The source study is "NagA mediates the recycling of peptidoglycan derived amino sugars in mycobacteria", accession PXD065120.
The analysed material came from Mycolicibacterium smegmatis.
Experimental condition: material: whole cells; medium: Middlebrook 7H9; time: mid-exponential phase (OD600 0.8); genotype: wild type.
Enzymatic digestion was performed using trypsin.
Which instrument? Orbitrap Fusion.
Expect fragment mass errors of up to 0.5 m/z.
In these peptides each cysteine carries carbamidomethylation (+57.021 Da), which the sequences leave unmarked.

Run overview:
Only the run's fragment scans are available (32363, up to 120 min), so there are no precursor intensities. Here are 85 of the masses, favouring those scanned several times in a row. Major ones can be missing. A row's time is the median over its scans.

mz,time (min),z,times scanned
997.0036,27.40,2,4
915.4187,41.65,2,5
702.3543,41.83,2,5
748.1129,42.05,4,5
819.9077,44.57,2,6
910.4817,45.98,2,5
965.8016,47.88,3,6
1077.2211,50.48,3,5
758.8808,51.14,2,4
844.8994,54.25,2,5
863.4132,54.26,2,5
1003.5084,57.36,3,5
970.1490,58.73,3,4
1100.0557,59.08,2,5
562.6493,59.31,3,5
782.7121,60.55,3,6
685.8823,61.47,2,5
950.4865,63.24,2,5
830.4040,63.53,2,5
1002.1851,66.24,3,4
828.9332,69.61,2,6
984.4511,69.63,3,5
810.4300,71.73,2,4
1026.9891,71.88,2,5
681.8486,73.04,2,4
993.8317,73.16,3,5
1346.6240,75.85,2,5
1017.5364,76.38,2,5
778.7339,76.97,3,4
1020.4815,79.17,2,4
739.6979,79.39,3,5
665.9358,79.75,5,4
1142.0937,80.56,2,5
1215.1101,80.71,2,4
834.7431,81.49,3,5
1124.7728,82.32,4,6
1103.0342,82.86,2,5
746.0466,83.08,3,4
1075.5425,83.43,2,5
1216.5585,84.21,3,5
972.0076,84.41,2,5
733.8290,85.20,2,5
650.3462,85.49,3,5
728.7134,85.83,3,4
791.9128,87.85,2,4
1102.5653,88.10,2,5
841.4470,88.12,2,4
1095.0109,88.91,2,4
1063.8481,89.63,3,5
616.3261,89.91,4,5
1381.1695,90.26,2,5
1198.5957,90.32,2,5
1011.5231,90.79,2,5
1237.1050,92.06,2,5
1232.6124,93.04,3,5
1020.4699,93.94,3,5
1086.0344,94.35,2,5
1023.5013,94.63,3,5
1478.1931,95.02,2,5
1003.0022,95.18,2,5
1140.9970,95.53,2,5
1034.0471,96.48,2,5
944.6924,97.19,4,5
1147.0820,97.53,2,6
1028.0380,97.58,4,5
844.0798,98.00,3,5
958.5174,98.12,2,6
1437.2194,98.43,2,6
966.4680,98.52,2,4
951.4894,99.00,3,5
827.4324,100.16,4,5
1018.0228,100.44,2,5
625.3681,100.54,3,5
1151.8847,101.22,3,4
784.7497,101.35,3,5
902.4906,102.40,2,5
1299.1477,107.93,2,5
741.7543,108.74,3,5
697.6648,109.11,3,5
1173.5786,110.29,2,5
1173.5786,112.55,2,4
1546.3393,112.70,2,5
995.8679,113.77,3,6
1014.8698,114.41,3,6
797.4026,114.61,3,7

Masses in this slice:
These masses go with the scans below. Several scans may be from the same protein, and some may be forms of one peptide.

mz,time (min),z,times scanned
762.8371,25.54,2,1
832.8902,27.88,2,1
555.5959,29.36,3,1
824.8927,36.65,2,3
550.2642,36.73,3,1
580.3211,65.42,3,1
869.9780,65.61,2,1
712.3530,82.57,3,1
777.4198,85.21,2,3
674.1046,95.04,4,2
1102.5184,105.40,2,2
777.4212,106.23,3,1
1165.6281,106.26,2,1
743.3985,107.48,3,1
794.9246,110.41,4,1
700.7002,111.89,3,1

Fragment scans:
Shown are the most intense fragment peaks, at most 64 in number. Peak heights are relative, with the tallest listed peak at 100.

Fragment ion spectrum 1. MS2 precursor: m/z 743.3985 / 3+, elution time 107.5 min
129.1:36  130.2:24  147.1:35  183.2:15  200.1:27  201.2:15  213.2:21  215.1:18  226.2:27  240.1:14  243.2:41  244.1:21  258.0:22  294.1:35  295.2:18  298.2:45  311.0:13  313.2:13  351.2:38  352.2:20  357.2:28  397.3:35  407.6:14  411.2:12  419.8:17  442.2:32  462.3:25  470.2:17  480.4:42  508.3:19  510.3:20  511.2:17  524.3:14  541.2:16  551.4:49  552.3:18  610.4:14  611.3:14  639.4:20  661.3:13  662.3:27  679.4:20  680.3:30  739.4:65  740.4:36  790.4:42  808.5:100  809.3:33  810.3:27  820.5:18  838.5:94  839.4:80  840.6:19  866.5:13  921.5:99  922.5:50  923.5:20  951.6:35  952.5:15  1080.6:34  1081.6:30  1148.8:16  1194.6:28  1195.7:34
Putative peptide: KALEPAEVLENLLEQAEGFK - 0.99
Matched peaks: y1 (147.1) | y2 (294.1) | y3 (351.2) | y4 (480.4) | y5 (551.4) | y6 (679.4) | y7 (808.5) | y8 (921.5) | y11++ (639.4) | b2 (200.1) | b3 (313.2) | b4 (442.2) | b6 (610.4) | b7 (739.4) | b8 (838.5) | b8++ (419.8) | b9 (951.6) | b10 (1080.6) | b10++ (541.2) | b11 (1194.6) | y1-H2O (129.1) | y4-H2O (462.3) | y6-H2O (661.3) | y6-NH3 (662.3) | b2-NH3 (183.2) | b8-H2O (820.5) | b16-NH3++ or b16-H2O++ (866.5) | y5 isotope (552.3) | b7 isotope (740.4) | y7 isotope (809.3) | y8 isotope (922.5) | b9 isotope (952.5)

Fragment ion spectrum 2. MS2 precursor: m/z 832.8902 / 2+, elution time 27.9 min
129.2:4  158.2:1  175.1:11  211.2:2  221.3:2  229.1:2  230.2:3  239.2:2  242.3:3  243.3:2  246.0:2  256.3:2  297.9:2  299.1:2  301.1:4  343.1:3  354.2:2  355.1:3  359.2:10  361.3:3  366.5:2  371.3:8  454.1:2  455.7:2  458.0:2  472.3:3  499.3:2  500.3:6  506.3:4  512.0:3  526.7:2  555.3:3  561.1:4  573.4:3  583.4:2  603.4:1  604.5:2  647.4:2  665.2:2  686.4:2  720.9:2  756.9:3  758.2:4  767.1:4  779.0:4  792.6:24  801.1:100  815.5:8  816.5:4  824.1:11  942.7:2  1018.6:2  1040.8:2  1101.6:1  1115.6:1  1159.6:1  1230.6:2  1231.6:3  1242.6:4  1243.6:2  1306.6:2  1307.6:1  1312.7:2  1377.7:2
Putative peptide: RVDEM(+15.99)PMTQSDIAR - 0.95
Matched peaks: y1 (175.1) | y3 (359.2) | y9 (1018.6) | y10++ (583.4) | b2 (256.3) | b3 (371.3) | b4 (500.3) | b5 (647.4) | b11 (1306.6) | y2-NH3 (229.1) | b2-NH3 (239.2) | b3-NH3 (354.2) | a1 (129.2) | a3 (343.1) | a4 (472.3) | precursor-H2O++ (824.1) | b11 isotope (1307.6)

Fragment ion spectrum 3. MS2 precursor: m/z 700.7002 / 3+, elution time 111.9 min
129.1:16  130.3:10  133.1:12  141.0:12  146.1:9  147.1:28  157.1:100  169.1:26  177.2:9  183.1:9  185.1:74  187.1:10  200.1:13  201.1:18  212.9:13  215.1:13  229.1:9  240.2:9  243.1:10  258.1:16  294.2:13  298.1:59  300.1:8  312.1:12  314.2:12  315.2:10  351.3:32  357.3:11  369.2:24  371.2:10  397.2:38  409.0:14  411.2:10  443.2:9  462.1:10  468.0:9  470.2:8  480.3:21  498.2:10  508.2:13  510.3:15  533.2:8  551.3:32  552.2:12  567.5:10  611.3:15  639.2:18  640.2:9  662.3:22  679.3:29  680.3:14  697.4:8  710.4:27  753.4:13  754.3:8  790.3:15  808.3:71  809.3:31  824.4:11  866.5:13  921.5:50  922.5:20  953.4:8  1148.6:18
Relative to scan 1, this peptide measures about 128.09 Da lighter. The peaks in common include scan 1's y1, y2, y3, y4, y5, y6, y7 and y8. Moved by the same mass: that scan's b3 to 185.1 (b2 here), b4 to 314.2 (b3 here), b7 to 611.3 (b6 here), b8 to 710.4 (b7 here).
Putative peptide: ALEPAEVLENLLEQAEGFK - 0.99
Matched peaks: y1 (147.1) | y2 (294.2) | y3 (351.3) | y4 (480.3) | y5 (551.3) | y6 (679.3) | y7 (808.3) | y8 (921.5) | y10 (1148.6) | b2 (185.1) | b3 (314.2) | b4 (411.2) | b6 (611.3) | b7 (710.4) | y1-H2O (129.1) | y6-NH3 (662.3) | b16-H2O++ (866.5) | a2 (157.1) | y5 isotope (552.2) | y6 isotope (680.3) | y7 isotope (809.3) | y8 isotope (922.5)

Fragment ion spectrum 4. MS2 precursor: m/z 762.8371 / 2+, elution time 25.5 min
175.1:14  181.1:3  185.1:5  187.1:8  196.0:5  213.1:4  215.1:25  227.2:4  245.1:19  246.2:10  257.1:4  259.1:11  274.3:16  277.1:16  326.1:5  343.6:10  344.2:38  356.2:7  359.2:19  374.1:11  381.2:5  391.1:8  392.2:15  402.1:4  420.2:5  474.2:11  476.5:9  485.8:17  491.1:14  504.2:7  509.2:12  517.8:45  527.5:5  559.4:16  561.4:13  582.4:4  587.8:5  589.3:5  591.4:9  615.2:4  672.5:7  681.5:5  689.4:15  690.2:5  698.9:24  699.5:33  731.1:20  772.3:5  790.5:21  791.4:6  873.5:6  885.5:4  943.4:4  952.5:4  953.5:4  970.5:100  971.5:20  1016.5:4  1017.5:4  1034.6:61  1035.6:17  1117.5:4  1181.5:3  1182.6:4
Putative peptide: VDEM(+15.99)PM(+15.99)TQSDIAR - 0.99
Matched peaks: y1 (175.1) | y3 (359.2) | y4 (474.2) | y5 (561.4) | y6 (689.4) | y7 (790.5) | y9 (1034.6) | y9++ (517.8) | y10 (1181.5) | y10++ (591.4) | b2 (215.1) | b3 (344.2) | b4 (491.1) | y7-H2O (772.3) | y9-H2O (1016.5) | b3-H2O (326.1) | a2 (187.1) | y7 isotope (791.4) | y9 isotope (1035.6)

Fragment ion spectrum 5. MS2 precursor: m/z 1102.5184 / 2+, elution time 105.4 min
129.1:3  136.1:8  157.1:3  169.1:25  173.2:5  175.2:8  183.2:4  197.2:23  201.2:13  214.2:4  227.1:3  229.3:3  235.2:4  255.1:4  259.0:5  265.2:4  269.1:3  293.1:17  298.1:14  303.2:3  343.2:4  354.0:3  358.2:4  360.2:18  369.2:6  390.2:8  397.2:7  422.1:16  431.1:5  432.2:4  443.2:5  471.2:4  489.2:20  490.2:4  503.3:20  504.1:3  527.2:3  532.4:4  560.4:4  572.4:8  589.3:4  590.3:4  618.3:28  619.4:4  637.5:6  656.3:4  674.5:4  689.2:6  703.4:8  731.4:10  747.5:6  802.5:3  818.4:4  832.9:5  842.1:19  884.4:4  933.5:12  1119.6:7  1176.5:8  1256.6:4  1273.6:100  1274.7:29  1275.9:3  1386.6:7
Putative peptide: AEPVYEELPGWWEDISGAR - 0.99
Matched peaks: y1 (175.2) | y3 (303.2) | y4 (390.2) | y5 (503.3) | y6 (618.3) | y7 (747.5) | y8 (933.5) | y9 (1119.6) | y10 (1176.5) | y11 (1273.6) | y12 (1386.6) | b2 (201.2) | b3 (298.1) | b4 (397.2) | b6 (689.2) | b7 (818.4) | y1-H2O (157.1) | y11-NH3 (1256.6) | b2-H2O (183.2) | a2 (173.2) | a4 (369.2) | a5 (532.4) | Imm-Y (136.1) | y5 isotope (504.1) | y6 isotope (619.4) | y11 isotope (1274.7)

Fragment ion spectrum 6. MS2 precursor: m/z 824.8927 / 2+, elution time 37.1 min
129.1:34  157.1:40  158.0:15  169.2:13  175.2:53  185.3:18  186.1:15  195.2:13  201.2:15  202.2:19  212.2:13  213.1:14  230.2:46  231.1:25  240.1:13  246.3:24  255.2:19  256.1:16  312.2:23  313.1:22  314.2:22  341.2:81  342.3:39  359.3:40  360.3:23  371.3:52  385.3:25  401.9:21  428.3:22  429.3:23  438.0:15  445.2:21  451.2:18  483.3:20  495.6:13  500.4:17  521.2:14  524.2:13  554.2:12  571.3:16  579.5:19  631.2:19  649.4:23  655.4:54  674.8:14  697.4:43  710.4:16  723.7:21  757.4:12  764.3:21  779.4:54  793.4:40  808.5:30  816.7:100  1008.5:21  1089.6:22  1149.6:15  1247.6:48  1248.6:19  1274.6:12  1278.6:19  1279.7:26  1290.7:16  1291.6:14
Relative to scan 2, this peptide measures about 16.00 Da lighter. The peaks in common include that scan's b3, b4, y1 and y3. Shifted by that mass: that scan's b11 to 1290.7.
Putative peptide: RVDEMPMTQSDIAR - 0.99
Matched peaks: y1 (175.2) | y2 (246.3) | y3 (359.3) | y10 (1149.6) | y11 (1278.6) | y12++ (697.4) | b3 (371.3) | b4 (500.4) | b11 (1290.7) | y1-H2O (157.1) | y3-H2O (341.2) | b4-NH3 (483.3) | b6-H2O (710.4) | a1 (129.1) | b11 isotope (1291.6)

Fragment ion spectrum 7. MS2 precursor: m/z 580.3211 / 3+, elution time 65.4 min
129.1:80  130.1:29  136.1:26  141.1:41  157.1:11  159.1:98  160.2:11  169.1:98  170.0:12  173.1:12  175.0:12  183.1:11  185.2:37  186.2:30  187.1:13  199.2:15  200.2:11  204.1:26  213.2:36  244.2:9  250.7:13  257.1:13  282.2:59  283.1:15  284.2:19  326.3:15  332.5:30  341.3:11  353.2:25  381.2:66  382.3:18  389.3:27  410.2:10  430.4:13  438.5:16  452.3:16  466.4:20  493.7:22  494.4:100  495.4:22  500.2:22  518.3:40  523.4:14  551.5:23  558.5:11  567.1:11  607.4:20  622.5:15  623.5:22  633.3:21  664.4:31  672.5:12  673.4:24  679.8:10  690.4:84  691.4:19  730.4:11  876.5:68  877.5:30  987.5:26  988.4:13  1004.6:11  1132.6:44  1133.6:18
Putative peptide: PAIVLIGAQWGDEGKGK - 0.99
Matched peaks: y2 (204.1) | y4 (389.3) | y5 (518.3) | y6 (633.3) | y7 (690.4) | y8 (876.5) | y9 (1004.6) | y11 (1132.6) | y11++ (567.1) | y12++ (623.5) | y13++ (679.8) | b2 (169.1) | b3 (282.2) | b4 (381.2) | b5 (494.4) | b6 (607.4) | b7 (664.4) | y1-H2O (129.1) | y7-NH3 (673.4) | y9-NH3 (987.5) | a2 (141.1) | a5 (466.4) | Imm-W (159.1) | b4 isotope (382.3) | b5 isotope (495.4) | y7 isotope (691.4) | y8 isotope (877.5) | y9-NH3 isotope (988.4) | y11 isotope (1133.6)

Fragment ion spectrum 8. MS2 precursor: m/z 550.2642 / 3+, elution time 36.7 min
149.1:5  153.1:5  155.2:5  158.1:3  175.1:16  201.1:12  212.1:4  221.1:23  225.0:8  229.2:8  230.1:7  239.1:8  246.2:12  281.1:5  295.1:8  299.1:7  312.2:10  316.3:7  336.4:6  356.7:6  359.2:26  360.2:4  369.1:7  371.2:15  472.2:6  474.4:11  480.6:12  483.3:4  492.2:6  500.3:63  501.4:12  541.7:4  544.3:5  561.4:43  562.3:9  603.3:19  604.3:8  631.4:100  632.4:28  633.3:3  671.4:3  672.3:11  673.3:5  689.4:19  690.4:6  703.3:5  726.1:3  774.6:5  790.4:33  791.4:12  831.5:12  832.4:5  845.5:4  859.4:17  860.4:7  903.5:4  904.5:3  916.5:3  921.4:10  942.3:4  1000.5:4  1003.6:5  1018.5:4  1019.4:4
The same neutral mass as scan 6, in a different charge state and at about the same time. The peaks in common include that scan's b3, b4, y1, y2 and y3.
Putative peptide: RVDEMPMTQSDIAR - 0.99
Matched peaks: y1 (175.1) | y2 (246.2) | y3 (359.2) | y4 (474.4) | y5 (561.4) | y6 (689.4) | y7 (790.4) | y8 (921.4) | y9 (1018.5) | b3 (371.2) | b4 (500.3) | b5 (631.4) | b5++ (316.3) | b7 (859.4) | b8++ (480.6) | y2-NH3 (229.2) | y6-H2O (671.4) | y6-NH3 (672.3) | y8-H2O (903.5) | y9-H2O (1000.5) | b2-NH3 (239.1) | b4-NH3 (483.3) | a5 (603.3) | y3 isotope (360.2) | b4 isotope (501.4) | y5 isotope (562.3) | b5 isotope (632.4) | y6-NH3 isotope (673.3) | y6 isotope (690.4) | y7 isotope (791.4) | b7 isotope (860.4)

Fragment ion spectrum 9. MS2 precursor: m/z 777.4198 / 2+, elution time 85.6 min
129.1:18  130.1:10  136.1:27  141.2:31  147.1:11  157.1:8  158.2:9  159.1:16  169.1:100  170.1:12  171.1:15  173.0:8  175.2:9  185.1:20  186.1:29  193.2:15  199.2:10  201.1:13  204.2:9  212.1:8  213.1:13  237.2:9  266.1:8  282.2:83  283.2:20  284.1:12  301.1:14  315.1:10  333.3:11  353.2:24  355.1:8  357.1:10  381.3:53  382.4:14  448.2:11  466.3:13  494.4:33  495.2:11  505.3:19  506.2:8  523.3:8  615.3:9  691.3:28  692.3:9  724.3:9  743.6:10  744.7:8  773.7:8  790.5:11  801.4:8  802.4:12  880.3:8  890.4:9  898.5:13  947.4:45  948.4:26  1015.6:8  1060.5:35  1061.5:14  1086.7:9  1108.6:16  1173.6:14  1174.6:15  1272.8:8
Compared with scan 7, this peptide measures about 185.12 Da lighter. Shared peaks include scan 7's b2, b3, b4, b5 and y2. Moved by the same mass: that scan's y5 to 333.3 (y3 here), y6 to 448.2 (y4 here), y7 to 505.3 (y5 here), y8 to 691.3 (y6 here), y11 to 947.4 (y9 here).
Putative peptide: PAIVLIGAQWGDEGK - 0.99
Matched peaks: y1 (147.1) | y2 (204.2) | y3 (333.3) | y4 (448.2) | y5 (505.3) | y6 (691.3) | y8 (890.4) | y9 (947.4) | y10 (1060.5) | y11 (1173.6) | y12 (1272.8) | b2 (169.1) | b3 (282.2) | b4 (381.3) | b5 (494.4) | y1-H2O (129.1) | y2-H2O (186.1) | y3-H2O (315.1) | y7-H2O (801.4) | a2 (141.2) | a4 (353.2) | a5 (466.3) | Imm-W (159.1) | b4 isotope (382.4) | b5 isotope (495.2) | y5 isotope (506.2) | y6 isotope (692.3) | y9 isotope (948.4) | y10 isotope (1061.5)

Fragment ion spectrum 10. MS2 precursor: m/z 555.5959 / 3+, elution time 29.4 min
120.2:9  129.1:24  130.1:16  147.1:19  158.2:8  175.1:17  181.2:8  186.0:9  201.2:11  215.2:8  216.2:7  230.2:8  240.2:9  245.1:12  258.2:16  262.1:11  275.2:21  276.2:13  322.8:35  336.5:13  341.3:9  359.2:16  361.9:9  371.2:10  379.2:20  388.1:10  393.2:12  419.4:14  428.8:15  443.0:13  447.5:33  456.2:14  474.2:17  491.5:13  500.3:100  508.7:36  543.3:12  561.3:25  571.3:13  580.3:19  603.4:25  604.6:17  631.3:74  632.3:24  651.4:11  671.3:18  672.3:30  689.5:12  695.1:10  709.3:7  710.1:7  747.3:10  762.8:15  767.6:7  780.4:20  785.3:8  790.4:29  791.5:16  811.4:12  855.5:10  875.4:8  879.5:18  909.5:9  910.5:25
The same neutral mass as scan 2, in a different charge state. A modification may sit on another residue here, which would move the fragments between the two sites. The peaks in common include that scan's b3, b4, y1 and y3.
Putative peptide: RVDEMPM(+15.99)TQSDIAR - 0.98
Matched peaks: y1 (175.1) | y3 (359.2) | y4 (474.2) | y5 (561.3) | y6 (689.5) | y7 (790.4) | b3 (371.2) | b4 (500.3) | b5 (631.3) | b7 (875.4) | y1-NH3 (158.2) | y5-H2O (543.3) | y6-H2O (671.3) | y6-NH3 (672.3) | y9-H2O++ (508.7) | a1 (129.1) | b5 isotope (632.3) | y7 isotope (791.5)

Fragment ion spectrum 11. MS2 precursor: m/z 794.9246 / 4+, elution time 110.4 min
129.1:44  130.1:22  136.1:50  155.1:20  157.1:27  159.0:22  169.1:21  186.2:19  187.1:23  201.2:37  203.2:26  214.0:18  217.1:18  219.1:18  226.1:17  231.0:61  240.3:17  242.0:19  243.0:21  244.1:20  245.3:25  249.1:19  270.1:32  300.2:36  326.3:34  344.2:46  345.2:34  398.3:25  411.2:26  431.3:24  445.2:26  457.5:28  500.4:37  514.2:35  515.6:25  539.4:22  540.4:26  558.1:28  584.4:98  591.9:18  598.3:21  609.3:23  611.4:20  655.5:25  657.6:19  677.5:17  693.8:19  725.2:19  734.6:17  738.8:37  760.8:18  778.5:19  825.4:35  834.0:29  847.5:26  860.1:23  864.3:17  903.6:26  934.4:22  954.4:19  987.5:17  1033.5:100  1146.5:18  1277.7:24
Putative peptide: GVDTSNLLISADAHLLMPYHVAIDKVVER - 0.45; else YLTALGMPAVEAHEAELVAAALEGLAGVPGVR isolated at M+1 - 0.20; else none of these - 0.35
More than one peptide fits the precursor and some of the fragments.
Matched peaks, taking the likeliest candidate: b2 (157.1) | b7++ (344.2) | a2 (129.1) | Imm-Y (136.1)

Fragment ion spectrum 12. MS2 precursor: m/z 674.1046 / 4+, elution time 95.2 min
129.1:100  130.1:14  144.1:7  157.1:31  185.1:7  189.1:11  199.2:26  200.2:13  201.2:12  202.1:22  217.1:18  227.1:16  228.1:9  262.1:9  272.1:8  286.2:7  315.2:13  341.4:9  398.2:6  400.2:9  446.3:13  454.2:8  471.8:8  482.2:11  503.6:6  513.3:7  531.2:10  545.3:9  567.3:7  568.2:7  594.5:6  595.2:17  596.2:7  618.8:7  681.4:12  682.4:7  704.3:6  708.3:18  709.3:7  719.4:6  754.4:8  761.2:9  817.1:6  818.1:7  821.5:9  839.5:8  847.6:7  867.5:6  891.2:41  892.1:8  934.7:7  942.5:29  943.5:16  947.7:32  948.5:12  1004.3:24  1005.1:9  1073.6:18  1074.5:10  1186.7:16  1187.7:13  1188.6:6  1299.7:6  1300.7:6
Putative peptide: GVDTSNLLISADAHLLMPYHVAIDK - 0.99
Matched peaks: y2 (262.1) | y4 (446.3) | y5 (545.3) | y8 (942.5) | y8++ (471.8) | y9 (1073.6) | y11 (1299.7) | y15++ (847.6) | y16++ (891.2) | y17++ (947.7) | y18++ (1004.3) | b2 (157.1) | b3 (272.1) | b17-H2O++ (867.5) | a2 or y1-H2O (129.1) | y13++ or b15++ (754.4) | y10 or b12 (1186.7) | y8 isotope (943.5) | y9 isotope (1074.5) | y11 isotope (1300.7)

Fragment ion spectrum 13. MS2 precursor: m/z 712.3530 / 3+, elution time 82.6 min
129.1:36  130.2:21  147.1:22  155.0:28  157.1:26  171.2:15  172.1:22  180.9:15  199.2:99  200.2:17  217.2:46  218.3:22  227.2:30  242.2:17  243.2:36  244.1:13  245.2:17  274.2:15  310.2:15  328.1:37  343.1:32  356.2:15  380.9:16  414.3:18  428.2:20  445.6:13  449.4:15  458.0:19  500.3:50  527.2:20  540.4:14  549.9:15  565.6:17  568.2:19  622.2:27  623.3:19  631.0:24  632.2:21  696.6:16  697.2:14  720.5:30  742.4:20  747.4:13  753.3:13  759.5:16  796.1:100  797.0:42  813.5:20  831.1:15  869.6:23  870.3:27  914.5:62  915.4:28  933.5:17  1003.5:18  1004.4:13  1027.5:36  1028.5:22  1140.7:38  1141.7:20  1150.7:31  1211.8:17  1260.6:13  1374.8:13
Putative peptide: VGSGPFPTELFDEHGAYLAK - 0.99
Matched peaks: y1 (147.1) | y6 (622.2) | y7 (759.5) | y9 (1003.5) | y10 (1150.7) | y12++ (697.2) | y13++ (747.4) | y14++ (796.1) | y15++ (869.6) | b2 (157.1) | y7-NH3 (742.4) | b6-H2O (527.2) | a2 or y1-H2O (129.1) | y9 isotope (1004.4)

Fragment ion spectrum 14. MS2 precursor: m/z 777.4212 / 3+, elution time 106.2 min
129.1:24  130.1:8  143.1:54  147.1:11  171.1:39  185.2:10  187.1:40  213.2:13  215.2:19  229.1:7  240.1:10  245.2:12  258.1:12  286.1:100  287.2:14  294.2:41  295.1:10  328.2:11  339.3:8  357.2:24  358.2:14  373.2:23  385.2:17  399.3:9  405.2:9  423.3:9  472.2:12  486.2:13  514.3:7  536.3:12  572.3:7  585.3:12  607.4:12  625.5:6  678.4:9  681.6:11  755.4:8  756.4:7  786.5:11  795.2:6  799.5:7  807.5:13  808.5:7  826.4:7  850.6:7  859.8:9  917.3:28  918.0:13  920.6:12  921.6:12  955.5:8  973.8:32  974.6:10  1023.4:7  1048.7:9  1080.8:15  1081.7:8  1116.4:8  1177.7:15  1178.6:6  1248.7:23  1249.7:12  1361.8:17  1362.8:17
Putative peptide: VADVLDEQVLAEKIEAALEFK - 0.99
Matched peaks: y1 (147.1) | y2 (294.2) | y3 (423.3) | y4 (536.3) | y5 (607.4) | y6 (678.4) | y7 (807.5) | y8 (920.6) | y9 (1048.7) | y10 (1177.7) | y11 (1248.7) | y12 (1361.8) | y12++ (681.6) | y14++ (795.2) | y15++ (859.8) | y16++ (917.3) | y17++ (973.8) | y18++ (1023.4) | y19++ (1080.8) | y20++ (1116.4) | b2 (171.1) | b3 (286.1) | b4 (385.2) | y1-H2O (129.1) | y3-H2O (405.2) | y15-H2O++ (850.6) | a2 (143.1) | a3 (258.1) | a4 (357.2) | a6 (585.3) | y7 isotope (808.5) | y10 isotope (1178.6) | y11 isotope (1249.7) | y12 isotope (1362.8)

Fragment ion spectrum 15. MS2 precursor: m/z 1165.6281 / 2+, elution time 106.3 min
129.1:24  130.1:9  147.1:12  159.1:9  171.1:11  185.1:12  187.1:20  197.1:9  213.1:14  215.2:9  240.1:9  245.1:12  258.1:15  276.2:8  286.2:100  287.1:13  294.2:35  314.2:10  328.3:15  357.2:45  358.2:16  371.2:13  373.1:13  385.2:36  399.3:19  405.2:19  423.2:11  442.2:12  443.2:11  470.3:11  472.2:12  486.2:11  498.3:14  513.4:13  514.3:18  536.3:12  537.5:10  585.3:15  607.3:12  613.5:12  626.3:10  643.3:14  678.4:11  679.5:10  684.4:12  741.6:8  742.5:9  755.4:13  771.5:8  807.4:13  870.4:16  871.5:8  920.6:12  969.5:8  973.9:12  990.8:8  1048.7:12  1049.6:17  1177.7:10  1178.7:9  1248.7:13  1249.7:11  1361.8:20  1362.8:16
Same neutral mass as scan 14, in a different charge state and at about the same time. Shared peaks include scan 14's y5, y6, y7, y8, y9, y10, y11 and y12.
Putative peptide: VADVLDEQVLAEKIEAALEFK - 0.99
Matched peaks: y1 (147.1) | y2 (294.2) | y3 (423.2) | y4 (536.3) | y5 (607.3) | y6 (678.4) | y7 (807.4) | y8 (920.6) | y9 (1048.7) | y10 (1177.7) | y11 (1248.7) | y12 (1361.8) | b2 (171.1) | b3 (286.2) | b4 (385.2) | b5 (498.3) | b6 (613.5) | b7 (742.5) | b8 (870.4) | b9 (969.5) | y1-H2O (129.1) | y2-H2O (276.2) | y3-H2O (405.2) | a3 (258.1) | a4 (357.2) | a5 (470.3) | a6 (585.3) | b8 isotope (871.5) | y10 isotope (1178.7) | y11 isotope (1249.7) | y12 isotope (1362.8)

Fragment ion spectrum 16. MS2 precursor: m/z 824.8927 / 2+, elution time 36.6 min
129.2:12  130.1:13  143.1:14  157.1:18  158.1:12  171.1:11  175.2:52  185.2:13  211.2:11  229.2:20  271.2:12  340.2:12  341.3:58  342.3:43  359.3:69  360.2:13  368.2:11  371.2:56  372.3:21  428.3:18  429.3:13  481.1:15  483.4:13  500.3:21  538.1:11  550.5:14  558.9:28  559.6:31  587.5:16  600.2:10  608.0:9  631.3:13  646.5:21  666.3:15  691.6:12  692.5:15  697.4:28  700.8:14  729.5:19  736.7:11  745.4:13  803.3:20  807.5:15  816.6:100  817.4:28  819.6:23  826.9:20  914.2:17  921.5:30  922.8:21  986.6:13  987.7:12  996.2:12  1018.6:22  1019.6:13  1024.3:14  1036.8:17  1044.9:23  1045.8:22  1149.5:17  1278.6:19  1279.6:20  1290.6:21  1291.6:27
The same precursor as scan 6 and at about the same time. The peaks in common include that scan's b3, b4, b11, y1, y3, y10, y11 and y12++.
Putative peptide: RVDEMPMTQSDIAR - 0.99
Matched peaks: y1 (175.2) | y3 (359.3) | y8 (921.5) | y9 (1018.6) | y10 (1149.5) | y11 (1278.6) | y12++ (697.4) | b3 (371.2) | b4 (500.3) | b5 (631.3) | b11 (1290.6) | y1-H2O (157.1) | y2-NH3 (229.2) | y3-H2O (341.3) | a1 (129.2) | y3 isotope (360.2) | y9 isotope (1019.6)

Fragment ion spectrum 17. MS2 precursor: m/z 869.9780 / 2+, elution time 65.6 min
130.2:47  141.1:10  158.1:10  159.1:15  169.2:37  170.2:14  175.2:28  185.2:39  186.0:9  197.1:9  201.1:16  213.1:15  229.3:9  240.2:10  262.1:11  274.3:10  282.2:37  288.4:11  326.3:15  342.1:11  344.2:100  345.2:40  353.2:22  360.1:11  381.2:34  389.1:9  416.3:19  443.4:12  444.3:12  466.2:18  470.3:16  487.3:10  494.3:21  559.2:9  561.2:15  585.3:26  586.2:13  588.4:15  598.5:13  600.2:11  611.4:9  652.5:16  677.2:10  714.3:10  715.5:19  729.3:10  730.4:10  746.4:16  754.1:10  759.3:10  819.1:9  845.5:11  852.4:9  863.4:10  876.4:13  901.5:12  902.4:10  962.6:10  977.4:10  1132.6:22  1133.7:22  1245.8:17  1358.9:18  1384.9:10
Same neutral mass as scan 7, in a different charge state and at about the same time. Shared peaks include that scan's b2, b3, b4, b5, y4, y8 and y11.
Putative peptide: PAIVLIGAQWGDEGKGK - 0.90
Matched peaks: y4 (389.1) | y8 (876.4) | y11 (1132.6) | y12 (1245.8) | y13 (1358.9) | b2 (169.2) | b3 (282.2) | b4 (381.2) | b5 (494.3) | y1-NH3 (130.2) | b9-H2O (845.5) | a2 (141.1) | a4 (353.2) | Imm-W (159.1)

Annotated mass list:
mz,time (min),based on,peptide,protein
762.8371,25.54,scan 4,VDEM(+15.99)PM(+15.99)TQSDIAR,purA
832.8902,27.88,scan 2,RVDEM(+15.99)PMTQSDIAR,purA
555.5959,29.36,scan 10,RVDEMPM(+15.99)TQSDIAR,purA
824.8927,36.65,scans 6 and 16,RVDEMPMTQSDIAR,purA
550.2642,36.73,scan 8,RVDEMPMTQSDIAR,purA
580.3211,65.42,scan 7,PAIVLIGAQWGDEGKGK,purA
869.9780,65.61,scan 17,PAIVLIGAQWGDEGKGK,purA
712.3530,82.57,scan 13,VGSGPFPTELFDEHGAYLAK,purA
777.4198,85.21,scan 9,PAIVLIGAQWGDEGK,purA
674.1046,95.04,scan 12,GVDTSNLLISADAHLLMPYHVAIDK,purA
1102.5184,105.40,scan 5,AEPVYEELPGWWEDISGAR,purA
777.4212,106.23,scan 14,VADVLDEQVLAEKIEAALEFK,purA
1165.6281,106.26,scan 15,VADVLDEQVLAEKIEAALEFK,purA
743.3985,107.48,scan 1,KALEPAEVLENLLEQAEGFK,purA
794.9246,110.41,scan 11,GVDTSNLLISADAHLLMPYHVAIDKVVER (only a guess),"purA, if the peptide is right"
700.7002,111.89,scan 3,ALEPAEVLENLLEQAEGFK,purA

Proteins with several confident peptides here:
- Scans 1, 2, 3, 4, 5, 6, 7, 8, 9, 10, 12, 13, 14, 15, 16 and 17: 10 peptides of Adenylosuccinate synthetase (purA, A0QQH7). These scans cover residues 2-18, 91-115, 148-168, 179-198, 273-292 and 353-385 of its 431 residues. Scan 11 may belong here too.